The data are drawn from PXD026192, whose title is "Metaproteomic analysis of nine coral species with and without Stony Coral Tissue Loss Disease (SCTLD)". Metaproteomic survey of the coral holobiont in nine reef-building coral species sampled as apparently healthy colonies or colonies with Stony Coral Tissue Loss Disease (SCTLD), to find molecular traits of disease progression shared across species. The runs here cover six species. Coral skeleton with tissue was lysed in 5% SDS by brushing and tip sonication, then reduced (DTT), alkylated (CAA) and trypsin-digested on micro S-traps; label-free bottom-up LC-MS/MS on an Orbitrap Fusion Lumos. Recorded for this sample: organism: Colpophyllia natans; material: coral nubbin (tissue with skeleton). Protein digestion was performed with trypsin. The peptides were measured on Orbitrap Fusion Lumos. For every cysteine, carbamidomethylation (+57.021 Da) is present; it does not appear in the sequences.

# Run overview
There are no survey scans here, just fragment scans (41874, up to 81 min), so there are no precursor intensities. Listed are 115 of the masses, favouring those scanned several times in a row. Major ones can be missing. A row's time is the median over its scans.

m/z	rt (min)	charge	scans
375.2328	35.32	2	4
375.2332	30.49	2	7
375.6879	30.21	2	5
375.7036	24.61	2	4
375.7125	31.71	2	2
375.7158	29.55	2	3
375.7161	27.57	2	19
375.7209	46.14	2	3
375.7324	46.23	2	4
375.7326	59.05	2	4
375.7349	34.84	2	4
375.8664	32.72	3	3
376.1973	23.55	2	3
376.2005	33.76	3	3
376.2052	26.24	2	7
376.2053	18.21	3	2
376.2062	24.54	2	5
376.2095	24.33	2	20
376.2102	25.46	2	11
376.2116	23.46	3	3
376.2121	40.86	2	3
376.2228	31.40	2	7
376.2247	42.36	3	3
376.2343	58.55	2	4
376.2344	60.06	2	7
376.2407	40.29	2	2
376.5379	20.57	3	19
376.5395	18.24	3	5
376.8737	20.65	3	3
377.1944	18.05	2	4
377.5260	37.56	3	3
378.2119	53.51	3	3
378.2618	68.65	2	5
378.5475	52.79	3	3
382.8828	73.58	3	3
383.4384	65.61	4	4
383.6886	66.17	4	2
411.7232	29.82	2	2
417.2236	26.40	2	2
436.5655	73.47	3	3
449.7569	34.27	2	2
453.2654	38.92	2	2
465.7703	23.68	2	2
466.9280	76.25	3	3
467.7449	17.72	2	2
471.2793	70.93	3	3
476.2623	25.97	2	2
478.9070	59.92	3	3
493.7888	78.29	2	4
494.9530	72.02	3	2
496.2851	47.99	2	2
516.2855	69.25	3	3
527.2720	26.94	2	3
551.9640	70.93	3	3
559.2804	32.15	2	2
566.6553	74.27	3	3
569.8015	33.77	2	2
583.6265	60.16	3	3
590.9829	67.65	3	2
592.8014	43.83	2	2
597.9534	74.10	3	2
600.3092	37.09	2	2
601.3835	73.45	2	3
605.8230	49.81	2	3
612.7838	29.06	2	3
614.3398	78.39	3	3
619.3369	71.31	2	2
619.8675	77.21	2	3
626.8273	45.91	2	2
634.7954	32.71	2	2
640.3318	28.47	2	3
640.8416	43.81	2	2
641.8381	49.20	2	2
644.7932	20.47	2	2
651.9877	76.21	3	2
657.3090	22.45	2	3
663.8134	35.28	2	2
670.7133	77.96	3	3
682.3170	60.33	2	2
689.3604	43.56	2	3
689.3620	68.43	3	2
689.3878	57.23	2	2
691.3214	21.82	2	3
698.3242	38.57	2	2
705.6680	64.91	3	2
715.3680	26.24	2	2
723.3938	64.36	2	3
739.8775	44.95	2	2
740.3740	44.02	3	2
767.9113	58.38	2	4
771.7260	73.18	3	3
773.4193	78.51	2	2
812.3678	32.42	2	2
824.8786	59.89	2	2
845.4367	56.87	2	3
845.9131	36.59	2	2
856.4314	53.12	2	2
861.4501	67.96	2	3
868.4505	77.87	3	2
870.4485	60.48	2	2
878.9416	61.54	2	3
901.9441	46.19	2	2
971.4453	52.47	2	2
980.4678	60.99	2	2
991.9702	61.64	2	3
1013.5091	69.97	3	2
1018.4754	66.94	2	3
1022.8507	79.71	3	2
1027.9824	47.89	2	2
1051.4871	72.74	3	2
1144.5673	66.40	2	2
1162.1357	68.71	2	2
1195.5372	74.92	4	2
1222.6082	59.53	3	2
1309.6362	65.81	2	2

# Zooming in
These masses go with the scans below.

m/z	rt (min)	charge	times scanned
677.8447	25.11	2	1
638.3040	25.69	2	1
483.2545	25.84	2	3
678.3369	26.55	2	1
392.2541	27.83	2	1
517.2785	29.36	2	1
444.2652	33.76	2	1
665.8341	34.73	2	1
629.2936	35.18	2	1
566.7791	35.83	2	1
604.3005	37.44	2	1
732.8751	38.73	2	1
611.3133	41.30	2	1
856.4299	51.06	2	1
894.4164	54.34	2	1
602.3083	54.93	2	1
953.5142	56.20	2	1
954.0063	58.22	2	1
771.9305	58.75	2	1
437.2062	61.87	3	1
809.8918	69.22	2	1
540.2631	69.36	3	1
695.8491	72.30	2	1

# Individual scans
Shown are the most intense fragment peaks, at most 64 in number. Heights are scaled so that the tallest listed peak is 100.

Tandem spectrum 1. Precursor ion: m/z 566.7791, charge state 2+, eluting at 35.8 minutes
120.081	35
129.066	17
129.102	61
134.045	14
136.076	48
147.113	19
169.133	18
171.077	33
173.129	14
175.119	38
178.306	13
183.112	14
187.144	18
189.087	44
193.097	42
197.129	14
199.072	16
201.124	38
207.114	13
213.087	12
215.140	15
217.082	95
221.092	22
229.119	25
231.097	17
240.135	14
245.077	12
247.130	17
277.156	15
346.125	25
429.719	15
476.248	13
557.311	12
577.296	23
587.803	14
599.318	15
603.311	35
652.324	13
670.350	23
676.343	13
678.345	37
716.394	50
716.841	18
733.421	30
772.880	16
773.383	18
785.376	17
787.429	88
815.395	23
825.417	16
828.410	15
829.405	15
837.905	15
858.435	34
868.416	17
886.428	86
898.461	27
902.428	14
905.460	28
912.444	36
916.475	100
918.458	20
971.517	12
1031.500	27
Candidate peptides:
- TDEALREALD (high)
Fragment assignments: {"134.045": "y1", "189.087": "a2", "199.072": "b2-18", "217.082": "b2", "229.119": "y2-18", "245.077": "internal DE", "247.130": "y2", "346.125": "b3", "603.311": "y5", "716.394": "y6", "787.429": "y7", "815.395": "b7", "858.435": "a8", "868.416": "b8-18", "886.428": "b8", "898.461": "y8-18", "916.475": "y8", "1031.500": "y9"}

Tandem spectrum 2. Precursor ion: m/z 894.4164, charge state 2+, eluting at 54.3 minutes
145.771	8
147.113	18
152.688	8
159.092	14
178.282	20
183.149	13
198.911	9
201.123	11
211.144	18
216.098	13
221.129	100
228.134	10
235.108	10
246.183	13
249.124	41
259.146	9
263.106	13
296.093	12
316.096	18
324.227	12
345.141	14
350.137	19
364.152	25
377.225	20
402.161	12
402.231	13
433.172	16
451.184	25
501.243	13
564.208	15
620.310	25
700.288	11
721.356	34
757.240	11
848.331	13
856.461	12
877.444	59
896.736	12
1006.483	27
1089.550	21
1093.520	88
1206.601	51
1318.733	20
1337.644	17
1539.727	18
Candidate peptides: unknown

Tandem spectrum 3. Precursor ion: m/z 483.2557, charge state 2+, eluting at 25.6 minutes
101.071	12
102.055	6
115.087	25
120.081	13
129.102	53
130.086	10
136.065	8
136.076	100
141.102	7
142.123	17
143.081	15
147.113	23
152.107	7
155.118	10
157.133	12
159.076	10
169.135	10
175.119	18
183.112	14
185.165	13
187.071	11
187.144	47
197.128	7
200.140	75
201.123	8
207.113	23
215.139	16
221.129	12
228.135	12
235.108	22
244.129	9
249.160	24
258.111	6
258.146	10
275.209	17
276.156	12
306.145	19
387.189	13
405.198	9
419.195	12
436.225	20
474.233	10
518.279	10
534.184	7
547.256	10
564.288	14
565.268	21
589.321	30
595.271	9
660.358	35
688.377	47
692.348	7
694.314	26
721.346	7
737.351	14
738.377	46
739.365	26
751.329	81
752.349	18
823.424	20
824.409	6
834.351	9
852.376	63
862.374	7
Candidate peptides:
- AAYAAIEEK (high)
Fragment assignments: {"102.055": "Imm-E", "115.087": "a2", "129.102": "y1-18", "130.086": "y1-17", "136.076": "Imm-Y", "143.081": "b2", "147.113": "y1", "258.146": "y2-18", "276.156": "y2", "306.145": "b3", "387.189": "y3-18", "405.198": "y3", "518.279": "y4", "589.321": "y5", "660.358": "y6", "823.424": "y7"}

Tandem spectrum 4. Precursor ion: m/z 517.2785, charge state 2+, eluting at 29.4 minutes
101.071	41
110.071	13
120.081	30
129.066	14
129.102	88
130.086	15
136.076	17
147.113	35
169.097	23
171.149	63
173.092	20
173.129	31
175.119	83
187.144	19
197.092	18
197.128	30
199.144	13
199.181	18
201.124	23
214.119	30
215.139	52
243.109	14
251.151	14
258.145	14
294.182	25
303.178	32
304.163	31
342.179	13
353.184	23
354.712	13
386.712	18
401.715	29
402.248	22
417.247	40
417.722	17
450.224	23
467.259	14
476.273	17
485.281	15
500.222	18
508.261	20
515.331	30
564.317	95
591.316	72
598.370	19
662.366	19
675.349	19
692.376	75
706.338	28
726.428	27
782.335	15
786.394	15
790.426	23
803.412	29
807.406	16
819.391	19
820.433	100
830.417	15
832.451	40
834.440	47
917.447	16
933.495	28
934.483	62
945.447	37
Candidate peptides:
- EIQM[+15.9949]LVQR at M+1 (fairly high)
Fragment assignments: {"101.071": "Imm-Q", "175.119": "y1", "215.139": "a2", "303.178": "y2", "353.184": "b3-18", "402.248": "y3", "500.222": "b4-18", "515.331": "y4", "598.370": "y5-64", "662.366": "y5", "726.428": "y6-64", "790.426": "y6"}

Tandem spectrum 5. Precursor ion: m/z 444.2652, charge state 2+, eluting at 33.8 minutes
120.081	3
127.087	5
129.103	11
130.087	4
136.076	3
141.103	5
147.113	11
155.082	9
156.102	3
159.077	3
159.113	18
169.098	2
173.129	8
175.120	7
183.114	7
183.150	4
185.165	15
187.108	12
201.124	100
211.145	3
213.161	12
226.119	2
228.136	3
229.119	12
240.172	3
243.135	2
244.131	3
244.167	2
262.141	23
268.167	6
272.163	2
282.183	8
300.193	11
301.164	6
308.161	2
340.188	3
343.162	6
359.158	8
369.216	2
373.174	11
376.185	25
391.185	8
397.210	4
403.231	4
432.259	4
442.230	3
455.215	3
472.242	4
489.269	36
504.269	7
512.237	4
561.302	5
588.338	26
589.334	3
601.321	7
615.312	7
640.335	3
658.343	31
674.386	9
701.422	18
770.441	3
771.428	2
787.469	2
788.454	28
Candidate peptides:
- VSLVLNDK (high)
Fragment assignments: {"129.103": "y1-18", "130.087": "y1-17", "147.113": "y1", "159.113": "a2", "169.098": "b2-18", "187.108": "b2", "244.131": "y2-18", "262.141": "y2", "282.183": "b3-18", "300.193": "b3", "343.162": "internal LND", "359.158": "y3-17", "376.185": "y3", "442.230": "internal VLND", "472.242": "y4-17", "489.269": "y4", "588.338": "y5", "701.422": "y6", "770.441": "y7-18", "771.428": "y7-17", "788.454": "y7"}

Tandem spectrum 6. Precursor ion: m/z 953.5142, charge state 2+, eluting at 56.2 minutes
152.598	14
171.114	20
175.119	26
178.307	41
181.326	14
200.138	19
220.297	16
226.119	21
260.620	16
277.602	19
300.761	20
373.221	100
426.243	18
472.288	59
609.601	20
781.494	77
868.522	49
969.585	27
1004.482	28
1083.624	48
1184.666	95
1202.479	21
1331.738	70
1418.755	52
Candidate peptides:
- GLIGM[+15.9949]SFTNTSPLVVPTR (high)
Fragment assignments: {"171.114": "b2", "175.119": "y1", "373.221": "y3", "472.288": "y4", "781.494": "y7", "868.522": "y8", "969.585": "y9", "1083.624": "y10", "1184.666": "y11", "1331.738": "y12", "1418.755": "y13"}

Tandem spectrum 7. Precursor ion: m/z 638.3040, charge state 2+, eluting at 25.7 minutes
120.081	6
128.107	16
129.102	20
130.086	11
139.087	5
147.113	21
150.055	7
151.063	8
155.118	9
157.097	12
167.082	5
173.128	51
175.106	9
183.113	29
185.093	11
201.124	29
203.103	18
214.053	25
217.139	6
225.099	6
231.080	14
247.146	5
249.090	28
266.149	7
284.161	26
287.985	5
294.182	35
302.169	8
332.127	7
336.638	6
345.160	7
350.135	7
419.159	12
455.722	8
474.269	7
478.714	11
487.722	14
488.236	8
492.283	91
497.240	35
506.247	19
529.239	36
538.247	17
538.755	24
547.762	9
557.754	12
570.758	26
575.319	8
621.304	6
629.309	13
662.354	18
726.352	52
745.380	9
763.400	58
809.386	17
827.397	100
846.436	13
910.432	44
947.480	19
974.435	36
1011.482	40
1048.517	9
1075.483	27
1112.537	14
Candidate peptides:
- VTTM[+15.9949]TSM[+15.9949]PTFK (high)
Fragment assignments: {"120.081": "Imm-F", "129.102": "y1-18", "130.086": "y1-17", "147.113": "y1", "173.128": "a2", "175.106": "internal TT-28", "183.113": "b2-18", "185.093": "internal TT-18", "201.124": "b2", "203.103": "internal TT", "231.080": "internal TM[+15.9949]-18", "249.090": "internal TM[+15.9949]", "284.161": "b3-18", "294.182": "y2", "302.169": "b3", "332.127": "internal SM[+15.9949]P", "455.722": "y8-64^2", "474.269": "y4-18", "478.714": "y8-18^2", "487.722": "y8^2", "492.283": "y4", "506.247": "y9-64^2", "529.239": "y9-18^2", "538.247": "y9^2", "575.319": "y5-64", "621.304": "y5-18", "662.354": "y6-64", "726.352": "y6", "763.400": "y7-64", "809.386": "y7-18", "827.397": "y7", "910.432": "y8-64", "974.435": "y8", "1011.482": "y9-64", "1075.483": "y9", "1112.537": "y10-64"}

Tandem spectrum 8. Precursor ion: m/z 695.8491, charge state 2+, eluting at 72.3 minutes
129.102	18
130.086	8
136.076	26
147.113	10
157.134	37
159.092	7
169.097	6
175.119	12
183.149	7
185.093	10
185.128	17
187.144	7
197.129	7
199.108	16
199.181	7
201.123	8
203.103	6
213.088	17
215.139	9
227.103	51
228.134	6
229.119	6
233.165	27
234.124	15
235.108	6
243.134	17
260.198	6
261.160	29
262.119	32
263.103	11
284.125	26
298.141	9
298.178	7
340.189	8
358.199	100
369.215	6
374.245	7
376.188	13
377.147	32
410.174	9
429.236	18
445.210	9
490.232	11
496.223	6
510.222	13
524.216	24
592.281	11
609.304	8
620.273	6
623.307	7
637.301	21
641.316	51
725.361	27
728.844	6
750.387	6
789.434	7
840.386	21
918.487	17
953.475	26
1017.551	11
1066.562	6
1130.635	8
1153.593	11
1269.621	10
Candidate peptides:
- NFDFLIPDAPEL (high)
Fragment assignments: {"234.124": "a2", "243.134": "y2-18", "262.119": "b2", "284.125": "internal PDA", "298.141": "internal APE", "340.189": "y3-18", "358.199": "y3", "374.245": "internal FLI", "376.188": "internal DFL", "377.147": "b3", "410.174": "internal FDF", "429.236": "y4", "496.223": "a4", "510.222": "internal PDAPE", "524.216": "b4", "609.304": "a5", "620.273": "b5-17", "623.307": "y6-18", "637.301": "b5", "641.316": "y6", "750.387": "b6"}

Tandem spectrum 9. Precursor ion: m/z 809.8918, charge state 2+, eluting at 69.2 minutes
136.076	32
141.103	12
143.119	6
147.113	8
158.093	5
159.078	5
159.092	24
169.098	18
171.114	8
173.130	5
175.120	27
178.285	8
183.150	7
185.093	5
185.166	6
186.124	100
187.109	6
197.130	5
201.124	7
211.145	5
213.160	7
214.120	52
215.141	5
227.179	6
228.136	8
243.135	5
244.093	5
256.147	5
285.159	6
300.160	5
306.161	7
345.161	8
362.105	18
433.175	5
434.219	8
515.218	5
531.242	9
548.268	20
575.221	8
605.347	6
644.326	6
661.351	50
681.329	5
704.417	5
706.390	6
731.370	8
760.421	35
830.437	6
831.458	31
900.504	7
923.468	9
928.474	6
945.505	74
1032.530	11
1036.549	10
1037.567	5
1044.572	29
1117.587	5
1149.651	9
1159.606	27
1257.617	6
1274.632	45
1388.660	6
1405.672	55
Candidate peptides:
- NVMDDVNAVLNQMR (high)
Fragment assignments: {"143.119": "internal AV-28", "158.093": "y1-17", "171.114": "internal AV", "175.120": "y1", "185.166": "internal VL-28", "186.124": "a2", "213.160": "internal VL", "214.120": "b2", "228.136": "internal LN", "285.159": "internal VNA", "306.161": "y2", "345.161": "b3", "362.105": "internal MDD", "434.219": "y3", "531.242": "y4-17", "548.268": "y4", "575.221": "b5", "644.326": "y5-17", "661.351": "y5", "760.421": "y6", "831.458": "y7", "928.474": "y8-17", "945.505": "y8", "1044.572": "y9", "1159.606": "y10", "1257.617": "y11-17", "1274.632": "y11", "1388.660": "y12-17", "1405.672": "y12"}

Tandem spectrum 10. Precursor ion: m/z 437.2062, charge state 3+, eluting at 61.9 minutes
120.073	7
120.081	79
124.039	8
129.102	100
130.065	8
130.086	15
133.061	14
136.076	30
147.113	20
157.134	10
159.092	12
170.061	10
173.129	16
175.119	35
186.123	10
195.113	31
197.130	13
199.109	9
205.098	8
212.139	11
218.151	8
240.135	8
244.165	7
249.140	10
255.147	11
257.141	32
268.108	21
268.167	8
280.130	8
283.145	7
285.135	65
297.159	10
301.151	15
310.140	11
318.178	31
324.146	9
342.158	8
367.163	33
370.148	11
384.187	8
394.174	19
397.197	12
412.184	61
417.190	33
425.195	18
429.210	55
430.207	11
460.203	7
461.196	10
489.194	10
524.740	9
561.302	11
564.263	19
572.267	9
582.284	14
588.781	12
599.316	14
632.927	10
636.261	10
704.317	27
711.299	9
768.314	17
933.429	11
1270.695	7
Candidate peptides:
- KGDQLGM[+15.9949]FHFGG (high)
Fragment assignments: {"120.081": "Imm-F", "133.061": "y2", "186.123": "b2", "280.130": "y3", "283.145": "b3-18", "301.151": "b3", "342.158": "internal HFG", "412.184": "b4-17", "417.190": "y4", "429.210": "b4", "489.194": "internal GM[+15.9949]FH", "564.263": "y5", "582.284": "b6-17", "599.316": "b6", "704.317": "y7-64", "711.299": "y6", "768.314": "y7"}

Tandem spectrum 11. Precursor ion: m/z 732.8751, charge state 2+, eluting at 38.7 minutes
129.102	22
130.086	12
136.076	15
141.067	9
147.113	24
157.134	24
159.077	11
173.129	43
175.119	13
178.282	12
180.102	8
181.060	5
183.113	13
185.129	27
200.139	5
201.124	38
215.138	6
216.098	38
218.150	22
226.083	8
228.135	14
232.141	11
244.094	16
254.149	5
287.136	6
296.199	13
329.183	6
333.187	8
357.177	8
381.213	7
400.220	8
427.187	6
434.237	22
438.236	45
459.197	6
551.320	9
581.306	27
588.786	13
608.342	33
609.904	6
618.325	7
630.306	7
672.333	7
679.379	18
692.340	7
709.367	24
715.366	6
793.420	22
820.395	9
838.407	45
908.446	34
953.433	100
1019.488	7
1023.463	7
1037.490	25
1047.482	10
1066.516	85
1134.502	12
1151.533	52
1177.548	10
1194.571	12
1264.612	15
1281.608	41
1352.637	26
Candidate peptides:
- LSINEDNAGIGYAK (high)
Fragment assignments: {"129.102": "y1-18", "130.086": "y1-17", "136.076": "Imm-Y", "147.113": "y1", "173.129": "a2", "183.113": "b2-18", "200.139": "y2-18", "201.124": "b2", "216.098": "internal NE-28", "218.150": "y2", "226.083": "internal NE-18", "228.135": "internal IN", "244.094": "internal NE", "296.199": "b3-18", "357.177": "internal INE", "381.213": "y3", "438.236": "y4", "551.320": "y5", "608.342": "y6", "679.379": "y7", "793.420": "y8", "908.446": "y9", "1019.488": "y10-18", "1037.490": "y10", "1066.516": "b11-18", "1134.502": "y11-17", "1151.533": "y11", "1264.612": "y12"}

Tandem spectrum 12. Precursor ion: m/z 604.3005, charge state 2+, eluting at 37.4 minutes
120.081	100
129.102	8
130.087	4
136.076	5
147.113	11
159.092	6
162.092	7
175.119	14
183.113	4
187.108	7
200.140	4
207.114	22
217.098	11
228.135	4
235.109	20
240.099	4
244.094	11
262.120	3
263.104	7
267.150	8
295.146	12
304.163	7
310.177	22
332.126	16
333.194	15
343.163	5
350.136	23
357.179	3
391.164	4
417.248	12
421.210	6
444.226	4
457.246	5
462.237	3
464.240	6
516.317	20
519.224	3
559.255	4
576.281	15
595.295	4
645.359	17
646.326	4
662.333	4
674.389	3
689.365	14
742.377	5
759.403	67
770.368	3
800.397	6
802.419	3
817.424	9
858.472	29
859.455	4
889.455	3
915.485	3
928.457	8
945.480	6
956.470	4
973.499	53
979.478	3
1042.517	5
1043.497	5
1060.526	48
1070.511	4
Candidate peptides:
- FSDVNEVIER (fairly high)
Fragment assignments: {"120.081": "Imm-F", "175.119": "y1", "207.114": "a2", "217.098": "b2-18", "235.109": "b2", "244.094": "internal NE", "304.163": "y2", "332.126": "b3-18", "343.163": "internal VNE", "350.136": "b3", "417.248": "y3", "516.317": "y4", "595.295": "precursor-18^2", "645.359": "y5", "742.377": "y6-17", "759.403": "y6", "858.472": "y7", "956.470": "y8-17", "973.499": "y8", "1042.517": "y9-18", "1043.497": "y9-17", "1060.526": "y9"}

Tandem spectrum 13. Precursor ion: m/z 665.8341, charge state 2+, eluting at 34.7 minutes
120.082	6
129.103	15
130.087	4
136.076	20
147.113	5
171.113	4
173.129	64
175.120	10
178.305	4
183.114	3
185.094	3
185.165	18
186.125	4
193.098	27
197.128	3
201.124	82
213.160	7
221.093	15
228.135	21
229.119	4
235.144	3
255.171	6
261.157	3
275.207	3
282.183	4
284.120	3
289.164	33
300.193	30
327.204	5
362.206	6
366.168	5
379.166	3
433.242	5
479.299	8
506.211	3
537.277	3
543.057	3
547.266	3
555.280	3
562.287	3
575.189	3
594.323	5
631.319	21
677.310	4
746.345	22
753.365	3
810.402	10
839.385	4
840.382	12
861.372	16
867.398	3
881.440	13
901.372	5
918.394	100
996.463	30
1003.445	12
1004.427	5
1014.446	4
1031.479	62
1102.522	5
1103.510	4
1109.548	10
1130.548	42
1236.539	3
Candidate peptides:
- TVVLGDDNIDNR (high)
Fragment assignments: {"171.113": "internal LG", "173.129": "a2", "175.120": "y1", "183.114": "b2-18", "185.165": "internal VL-28", "201.124": "b2", "213.160": "internal VL", "228.135": "internal NI", "229.119": "internal ID", "282.183": "b3-18", "289.164": "y2", "300.193": "b3", "631.319": "y5", "746.345": "y6", "861.372": "y7", "901.372": "y8-17", "918.394": "y8", "1014.446": "y9-17", "1031.479": "y9", "1130.548": "y10"}
Likely co-fragmented peptide: GYIDASEDGFKK (2+), giving y1 147.113, b2 221.093, y2 275.207, y4 479.299, y5 594.323, y7 810.402, y8 881.440, y9 996.463, y10 1109.548

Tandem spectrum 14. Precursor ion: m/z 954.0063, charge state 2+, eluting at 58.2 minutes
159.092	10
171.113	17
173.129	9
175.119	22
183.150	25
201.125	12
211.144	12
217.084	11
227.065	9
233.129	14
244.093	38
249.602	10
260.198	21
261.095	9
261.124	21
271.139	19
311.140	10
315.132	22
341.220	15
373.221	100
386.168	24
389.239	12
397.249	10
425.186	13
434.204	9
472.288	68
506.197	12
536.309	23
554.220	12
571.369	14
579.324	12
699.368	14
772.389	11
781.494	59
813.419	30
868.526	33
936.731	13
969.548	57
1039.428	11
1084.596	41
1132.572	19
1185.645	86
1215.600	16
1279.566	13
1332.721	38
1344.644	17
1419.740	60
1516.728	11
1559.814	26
Compared with scan 6, this peptide measures about 0.98 Da heavier. Shared peaks include that scan's b2, y1, y3, y4, y7 and y8. Shifted by that mass: scan 6's y10 to 1084.596, y11 to 1185.645, y12 to 1332.721, y13 to 1419.740.
Candidate peptides:
- GLIGM[+15.9949]SFTN[+0.9840]TSPLVVPTR (fairly high)
Fragment assignments: {"171.113": "b2", "175.119": "y1", "183.150": "internal PL-28", "211.144": "internal PL", "217.084": "internal TN[+0.9840]", "341.220": "b4", "373.221": "y3", "472.288": "y4", "781.494": "y7", "868.526": "y8", "1084.596": "y10", "1185.645": "y11", "1332.721": "y12", "1419.740": "y13", "1559.814": "y15-64"}

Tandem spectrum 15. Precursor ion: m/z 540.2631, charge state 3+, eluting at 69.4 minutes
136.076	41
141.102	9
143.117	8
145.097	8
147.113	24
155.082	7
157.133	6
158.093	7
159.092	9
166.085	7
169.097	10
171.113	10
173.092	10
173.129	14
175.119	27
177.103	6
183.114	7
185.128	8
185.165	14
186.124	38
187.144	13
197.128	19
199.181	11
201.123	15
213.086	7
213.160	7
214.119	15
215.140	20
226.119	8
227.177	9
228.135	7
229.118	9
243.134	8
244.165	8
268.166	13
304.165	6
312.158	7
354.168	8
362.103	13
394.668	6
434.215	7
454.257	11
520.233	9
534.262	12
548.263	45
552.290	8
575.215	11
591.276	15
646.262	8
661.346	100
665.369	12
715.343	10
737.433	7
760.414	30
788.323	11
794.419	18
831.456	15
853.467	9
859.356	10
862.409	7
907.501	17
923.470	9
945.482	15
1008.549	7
The same neutral mass as scan 9, in a different charge state and at about the same time. Shared peaks include that scan's b2, b5, y1, y3, y4, y5, y6 and y7.
Candidate peptides:
- NVMDDVNAVLNQMR (high)
Fragment assignments: {"158.093": "y1-17", "175.119": "y1", "186.124": "a2", "214.119": "b2", "362.103": "internal MDD", "434.215": "y3", "534.262": "precursor-18^3", "548.263": "y4", "575.215": "b5", "661.346": "y5", "760.414": "y6", "788.323": "b7", "831.456": "y7", "859.356": "b8", "945.482": "y8"}

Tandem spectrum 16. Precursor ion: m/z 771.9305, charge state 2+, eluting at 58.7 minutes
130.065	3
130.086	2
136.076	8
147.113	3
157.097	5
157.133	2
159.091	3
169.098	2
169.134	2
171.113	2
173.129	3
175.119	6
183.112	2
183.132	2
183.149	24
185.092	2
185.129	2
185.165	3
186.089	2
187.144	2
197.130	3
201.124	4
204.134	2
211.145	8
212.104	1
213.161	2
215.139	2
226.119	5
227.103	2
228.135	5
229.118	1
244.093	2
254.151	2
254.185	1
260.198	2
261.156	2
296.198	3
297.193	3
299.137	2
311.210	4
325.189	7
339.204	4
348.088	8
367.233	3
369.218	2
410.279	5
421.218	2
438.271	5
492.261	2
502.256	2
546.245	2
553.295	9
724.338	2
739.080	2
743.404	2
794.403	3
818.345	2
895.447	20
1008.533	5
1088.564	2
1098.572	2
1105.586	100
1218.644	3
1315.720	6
Candidate peptides:
- VGAPIPITGVQFGMR (high)
Fragment assignments: {"157.097": "b2", "169.098": "internal AP", "175.119": "y1", "183.149": "internal PI-28", "187.144": "internal IT-28", "197.130": "internal IT-18", "211.145": "internal PI", "215.139": "internal IT", "226.119": "internal GAP", "228.135": "b3", "297.193": "a4", "325.189": "b4", "339.204": "internal GAPI", "410.279": "a5", "438.271": "b5", "553.295": "y10^2", "794.403": "y7", "895.447": "y8", "1008.533": "y9", "1088.564": "y10-17", "1105.586": "y10", "1315.720": "y12"}

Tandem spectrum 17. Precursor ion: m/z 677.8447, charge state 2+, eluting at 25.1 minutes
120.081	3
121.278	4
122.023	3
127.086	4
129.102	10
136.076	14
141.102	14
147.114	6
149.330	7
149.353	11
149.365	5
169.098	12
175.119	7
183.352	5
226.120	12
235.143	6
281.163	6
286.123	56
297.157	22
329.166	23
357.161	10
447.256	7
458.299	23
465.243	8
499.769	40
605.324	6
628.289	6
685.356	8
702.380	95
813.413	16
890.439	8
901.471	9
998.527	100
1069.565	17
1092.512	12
Candidate peptides:
- MGPAPAQPGTSNVK (high)
Fragment assignments: {"129.102": "y1-18", "141.102": "internal PA-28", "147.114": "y1", "169.098": "internal PA", "226.120": "internal QP", "286.123": "b3", "297.157": "internal PAQ", "329.166": "a4", "357.161": "b4", "447.256": "y4", "465.243": "internal PAPAQ", "499.769": "y10^2", "605.324": "y6", "685.356": "y7-17", "702.380": "y7", "813.413": "y8-17", "901.471": "y9", "998.527": "y10", "1069.565": "y11"}

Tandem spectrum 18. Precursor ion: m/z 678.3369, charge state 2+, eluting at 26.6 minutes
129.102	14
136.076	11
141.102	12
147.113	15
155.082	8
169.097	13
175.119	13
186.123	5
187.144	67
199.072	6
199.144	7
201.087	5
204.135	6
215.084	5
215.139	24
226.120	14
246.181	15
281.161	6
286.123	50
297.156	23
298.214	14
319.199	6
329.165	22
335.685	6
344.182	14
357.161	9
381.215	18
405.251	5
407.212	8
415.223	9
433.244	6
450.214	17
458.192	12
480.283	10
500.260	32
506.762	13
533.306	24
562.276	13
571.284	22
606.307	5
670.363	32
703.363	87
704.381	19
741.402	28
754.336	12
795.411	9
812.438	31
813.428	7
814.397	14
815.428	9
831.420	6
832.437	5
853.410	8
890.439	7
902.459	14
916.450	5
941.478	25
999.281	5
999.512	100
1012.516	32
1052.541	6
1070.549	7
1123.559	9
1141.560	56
Compared with scan 17, the neutral mass is about 0.98 Da heavier. The peaks in common include scan 17's b3, b4 and y1. Shifted by that mass, divided by the ion's charge: scan 17's y6 to 606.307, y7 to 703.363, y9 to 902.459, y10 to 999.512, y10^2 to 500.260.
Candidate peptides:
- MGPAPAQPGTSN[+0.9840]VK (fairly high)
Fragment assignments: {"129.102": "y1-18", "147.113": "y1", "226.120": "internal GPA", "246.181": "y2", "286.123": "b3", "297.156": "internal PAQ", "329.165": "a4", "344.182": "y3-17", "357.161": "b4", "407.212": "y8-18^2", "458.192": "internal PGTSN[+0.9840]", "500.260": "y10^2", "606.307": "y6", "703.363": "y7", "814.397": "y8-17", "831.420": "y8", "902.459": "y9", "999.512": "y10", "1052.541": "y11-18", "1070.549": "y11"}

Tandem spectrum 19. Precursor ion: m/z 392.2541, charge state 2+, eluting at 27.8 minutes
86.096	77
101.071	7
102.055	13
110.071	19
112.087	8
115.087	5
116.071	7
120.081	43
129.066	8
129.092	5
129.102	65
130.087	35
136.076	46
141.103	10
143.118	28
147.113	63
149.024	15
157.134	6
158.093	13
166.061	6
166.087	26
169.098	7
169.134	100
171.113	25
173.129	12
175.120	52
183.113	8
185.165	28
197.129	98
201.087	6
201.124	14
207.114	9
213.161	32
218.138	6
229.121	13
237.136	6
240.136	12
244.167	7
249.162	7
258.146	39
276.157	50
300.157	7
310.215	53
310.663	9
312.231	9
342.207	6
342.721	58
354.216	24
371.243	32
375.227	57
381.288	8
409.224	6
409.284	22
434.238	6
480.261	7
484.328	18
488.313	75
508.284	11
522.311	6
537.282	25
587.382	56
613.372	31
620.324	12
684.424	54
Candidate peptides:
- VPVIVEK (fairly high)
Fragment assignments: {"86.096": "Imm-L/I", "102.055": "Imm-E", "129.102": "y1-18", "130.087": "y1-17", "147.113": "y1", "169.134": "a2", "185.165": "internal VI-28", "197.129": "b2", "201.124": "internal VE-28", "213.161": "internal VI", "229.121": "internal VE", "258.146": "y2-18", "276.157": "y2", "310.215": "internal PVI", "312.231": "internal VIV", "342.207": "internal IVE", "342.721": "y6^2", "375.227": "y3", "381.288": "a4", "409.284": "b4", "488.313": "y4", "587.382": "y5", "684.424": "y6"}

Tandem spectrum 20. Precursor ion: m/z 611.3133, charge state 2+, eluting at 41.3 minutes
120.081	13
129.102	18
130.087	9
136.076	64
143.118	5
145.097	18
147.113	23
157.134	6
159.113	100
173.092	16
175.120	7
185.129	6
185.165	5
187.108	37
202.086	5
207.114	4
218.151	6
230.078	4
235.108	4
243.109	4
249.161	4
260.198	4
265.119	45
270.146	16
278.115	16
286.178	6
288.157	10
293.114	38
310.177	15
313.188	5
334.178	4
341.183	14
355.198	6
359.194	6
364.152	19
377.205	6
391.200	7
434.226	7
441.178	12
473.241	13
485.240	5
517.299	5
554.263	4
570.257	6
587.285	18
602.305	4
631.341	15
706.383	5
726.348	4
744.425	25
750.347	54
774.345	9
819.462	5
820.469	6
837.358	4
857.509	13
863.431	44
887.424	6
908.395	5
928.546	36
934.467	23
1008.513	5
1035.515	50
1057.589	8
Candidate peptides:
- SVTAIYNYYK (high)
Fragment assignments: {"129.102": "y1-18", "130.087": "y1-17", "136.076": "Imm-Y", "145.097": "internal TA-28", "147.113": "y1", "157.134": "internal AI-28", "159.113": "a2", "173.092": "internal TA", "185.129": "internal AI", "187.108": "b2", "270.146": "b3-18", "278.115": "internal YN", "286.178": "internal TAI", "288.157": "b3", "310.177": "y2", "341.183": "b4-18", "359.194": "b4", "391.200": "internal IYN", "441.178": "internal YNY", "473.241": "y3", "554.263": "internal IYNY", "570.257": "y4-17", "587.285": "y4", "602.305": "precursor-18^2", "750.347": "y5", "863.431": "y6", "934.467": "y7", "1035.515": "y8"}

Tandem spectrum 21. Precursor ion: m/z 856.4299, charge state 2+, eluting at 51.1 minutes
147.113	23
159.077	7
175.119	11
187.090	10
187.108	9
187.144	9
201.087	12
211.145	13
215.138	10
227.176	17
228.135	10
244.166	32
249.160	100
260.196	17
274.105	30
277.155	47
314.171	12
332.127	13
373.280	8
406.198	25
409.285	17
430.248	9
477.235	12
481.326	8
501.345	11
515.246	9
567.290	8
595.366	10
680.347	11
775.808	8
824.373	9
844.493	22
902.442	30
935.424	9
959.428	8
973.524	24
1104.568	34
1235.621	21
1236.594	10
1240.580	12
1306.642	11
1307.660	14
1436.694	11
Candidate peptides:
- YLEAMMESQQQLIK (high)
Fragment assignments: {"147.113": "y1", "201.087": "internal EA", "227.176": "internal LI", "249.160": "a2", "260.196": "y2", "277.155": "b2", "314.171": "internal LEA", "332.127": "internal EAM", "373.280": "y3", "406.198": "b3", "477.235": "b4", "501.345": "y4", "844.493": "y7", "973.524": "y8", "1104.568": "y9", "1235.621": "y10", "1306.642": "y11"}

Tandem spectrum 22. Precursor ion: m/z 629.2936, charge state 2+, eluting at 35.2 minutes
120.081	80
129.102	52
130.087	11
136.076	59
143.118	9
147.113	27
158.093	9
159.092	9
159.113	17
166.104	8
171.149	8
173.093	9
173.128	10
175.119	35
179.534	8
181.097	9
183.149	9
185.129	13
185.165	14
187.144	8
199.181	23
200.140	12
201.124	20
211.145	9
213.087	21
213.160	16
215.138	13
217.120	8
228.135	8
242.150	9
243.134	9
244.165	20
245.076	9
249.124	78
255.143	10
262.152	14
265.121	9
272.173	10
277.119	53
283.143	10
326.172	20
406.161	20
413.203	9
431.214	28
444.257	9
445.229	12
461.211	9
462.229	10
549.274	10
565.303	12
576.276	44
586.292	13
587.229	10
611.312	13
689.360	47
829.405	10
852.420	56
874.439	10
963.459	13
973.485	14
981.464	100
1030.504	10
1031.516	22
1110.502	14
Candidate peptides:
- FEEYLNAESR (high)
Fragment assignments: {"120.081": "Imm-F", "136.076": "Imm-Y", "158.093": "y1-17", "175.119": "y1", "200.140": "internal LN-28", "228.135": "internal LN", "249.124": "a2", "262.152": "y2", "277.119": "b2", "406.161": "b3", "462.229": "y4", "576.276": "y5", "689.360": "y6", "852.420": "y7", "963.459": "y8-18", "981.464": "y8", "1110.502": "y9"}

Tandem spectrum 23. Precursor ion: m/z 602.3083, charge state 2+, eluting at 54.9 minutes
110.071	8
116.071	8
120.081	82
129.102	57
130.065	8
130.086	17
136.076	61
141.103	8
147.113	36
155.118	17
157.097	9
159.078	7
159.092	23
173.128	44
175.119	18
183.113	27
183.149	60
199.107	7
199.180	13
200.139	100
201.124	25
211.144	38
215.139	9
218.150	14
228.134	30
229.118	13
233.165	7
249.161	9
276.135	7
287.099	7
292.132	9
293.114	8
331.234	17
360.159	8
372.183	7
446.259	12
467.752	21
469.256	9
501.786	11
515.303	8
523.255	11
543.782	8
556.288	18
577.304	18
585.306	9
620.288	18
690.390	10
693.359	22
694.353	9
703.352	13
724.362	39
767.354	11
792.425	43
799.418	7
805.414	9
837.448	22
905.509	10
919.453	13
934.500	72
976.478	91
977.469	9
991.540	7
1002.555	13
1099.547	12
Candidate peptides:
- NLGNDLMDLAK (high)
Fragment assignments: {"129.102": "y1-18", "130.086": "y1-17", "147.113": "y1", "200.139": "a2", "201.124": "y2-17", "218.150": "y2", "228.134": "b2", "287.099": "internal GND", "331.234": "y3", "360.159": "internal DLM", "446.259": "y4", "577.304": "y5", "690.390": "y6", "805.414": "y7", "919.453": "y8", "976.478": "y9"}

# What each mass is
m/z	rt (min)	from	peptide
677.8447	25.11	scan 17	MGPAPAQPGTSNVK
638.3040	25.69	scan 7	VTTM[+15.9949]TSM[+15.9949]PTFK
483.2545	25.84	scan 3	AAYAAIEEK
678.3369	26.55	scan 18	MGPAPAQPGTSN[+0.9840]VK
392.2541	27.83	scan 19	VPVIVEK
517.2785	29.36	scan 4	EIQM[+15.9949]LVQR at M+1
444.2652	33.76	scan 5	VSLVLNDK
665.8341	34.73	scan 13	TVVLGDDNIDNR
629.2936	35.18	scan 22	FEEYLNAESR
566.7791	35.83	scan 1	TDEALREALD
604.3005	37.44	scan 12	FSDVNEVIER
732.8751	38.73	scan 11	LSINEDNAGIGYAK
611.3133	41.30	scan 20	SVTAIYNYYK
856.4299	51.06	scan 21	YLEAMMESQQQLIK
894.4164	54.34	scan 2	not assigned
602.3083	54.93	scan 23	NLGNDLMDLAK
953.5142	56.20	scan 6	GLIGM[+15.9949]SFTNTSPLVVPTR
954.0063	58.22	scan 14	GLIGM[+15.9949]SFTN[+0.9840]TSPLVVPTR
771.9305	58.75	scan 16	VGAPIPITGVQFGMR
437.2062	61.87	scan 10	KGDQLGM[+15.9949]FHFGG
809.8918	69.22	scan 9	NVMDDVNAVLNQMR
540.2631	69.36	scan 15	NVMDDVNAVLNQMR
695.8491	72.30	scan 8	NFDFLIPDAPEL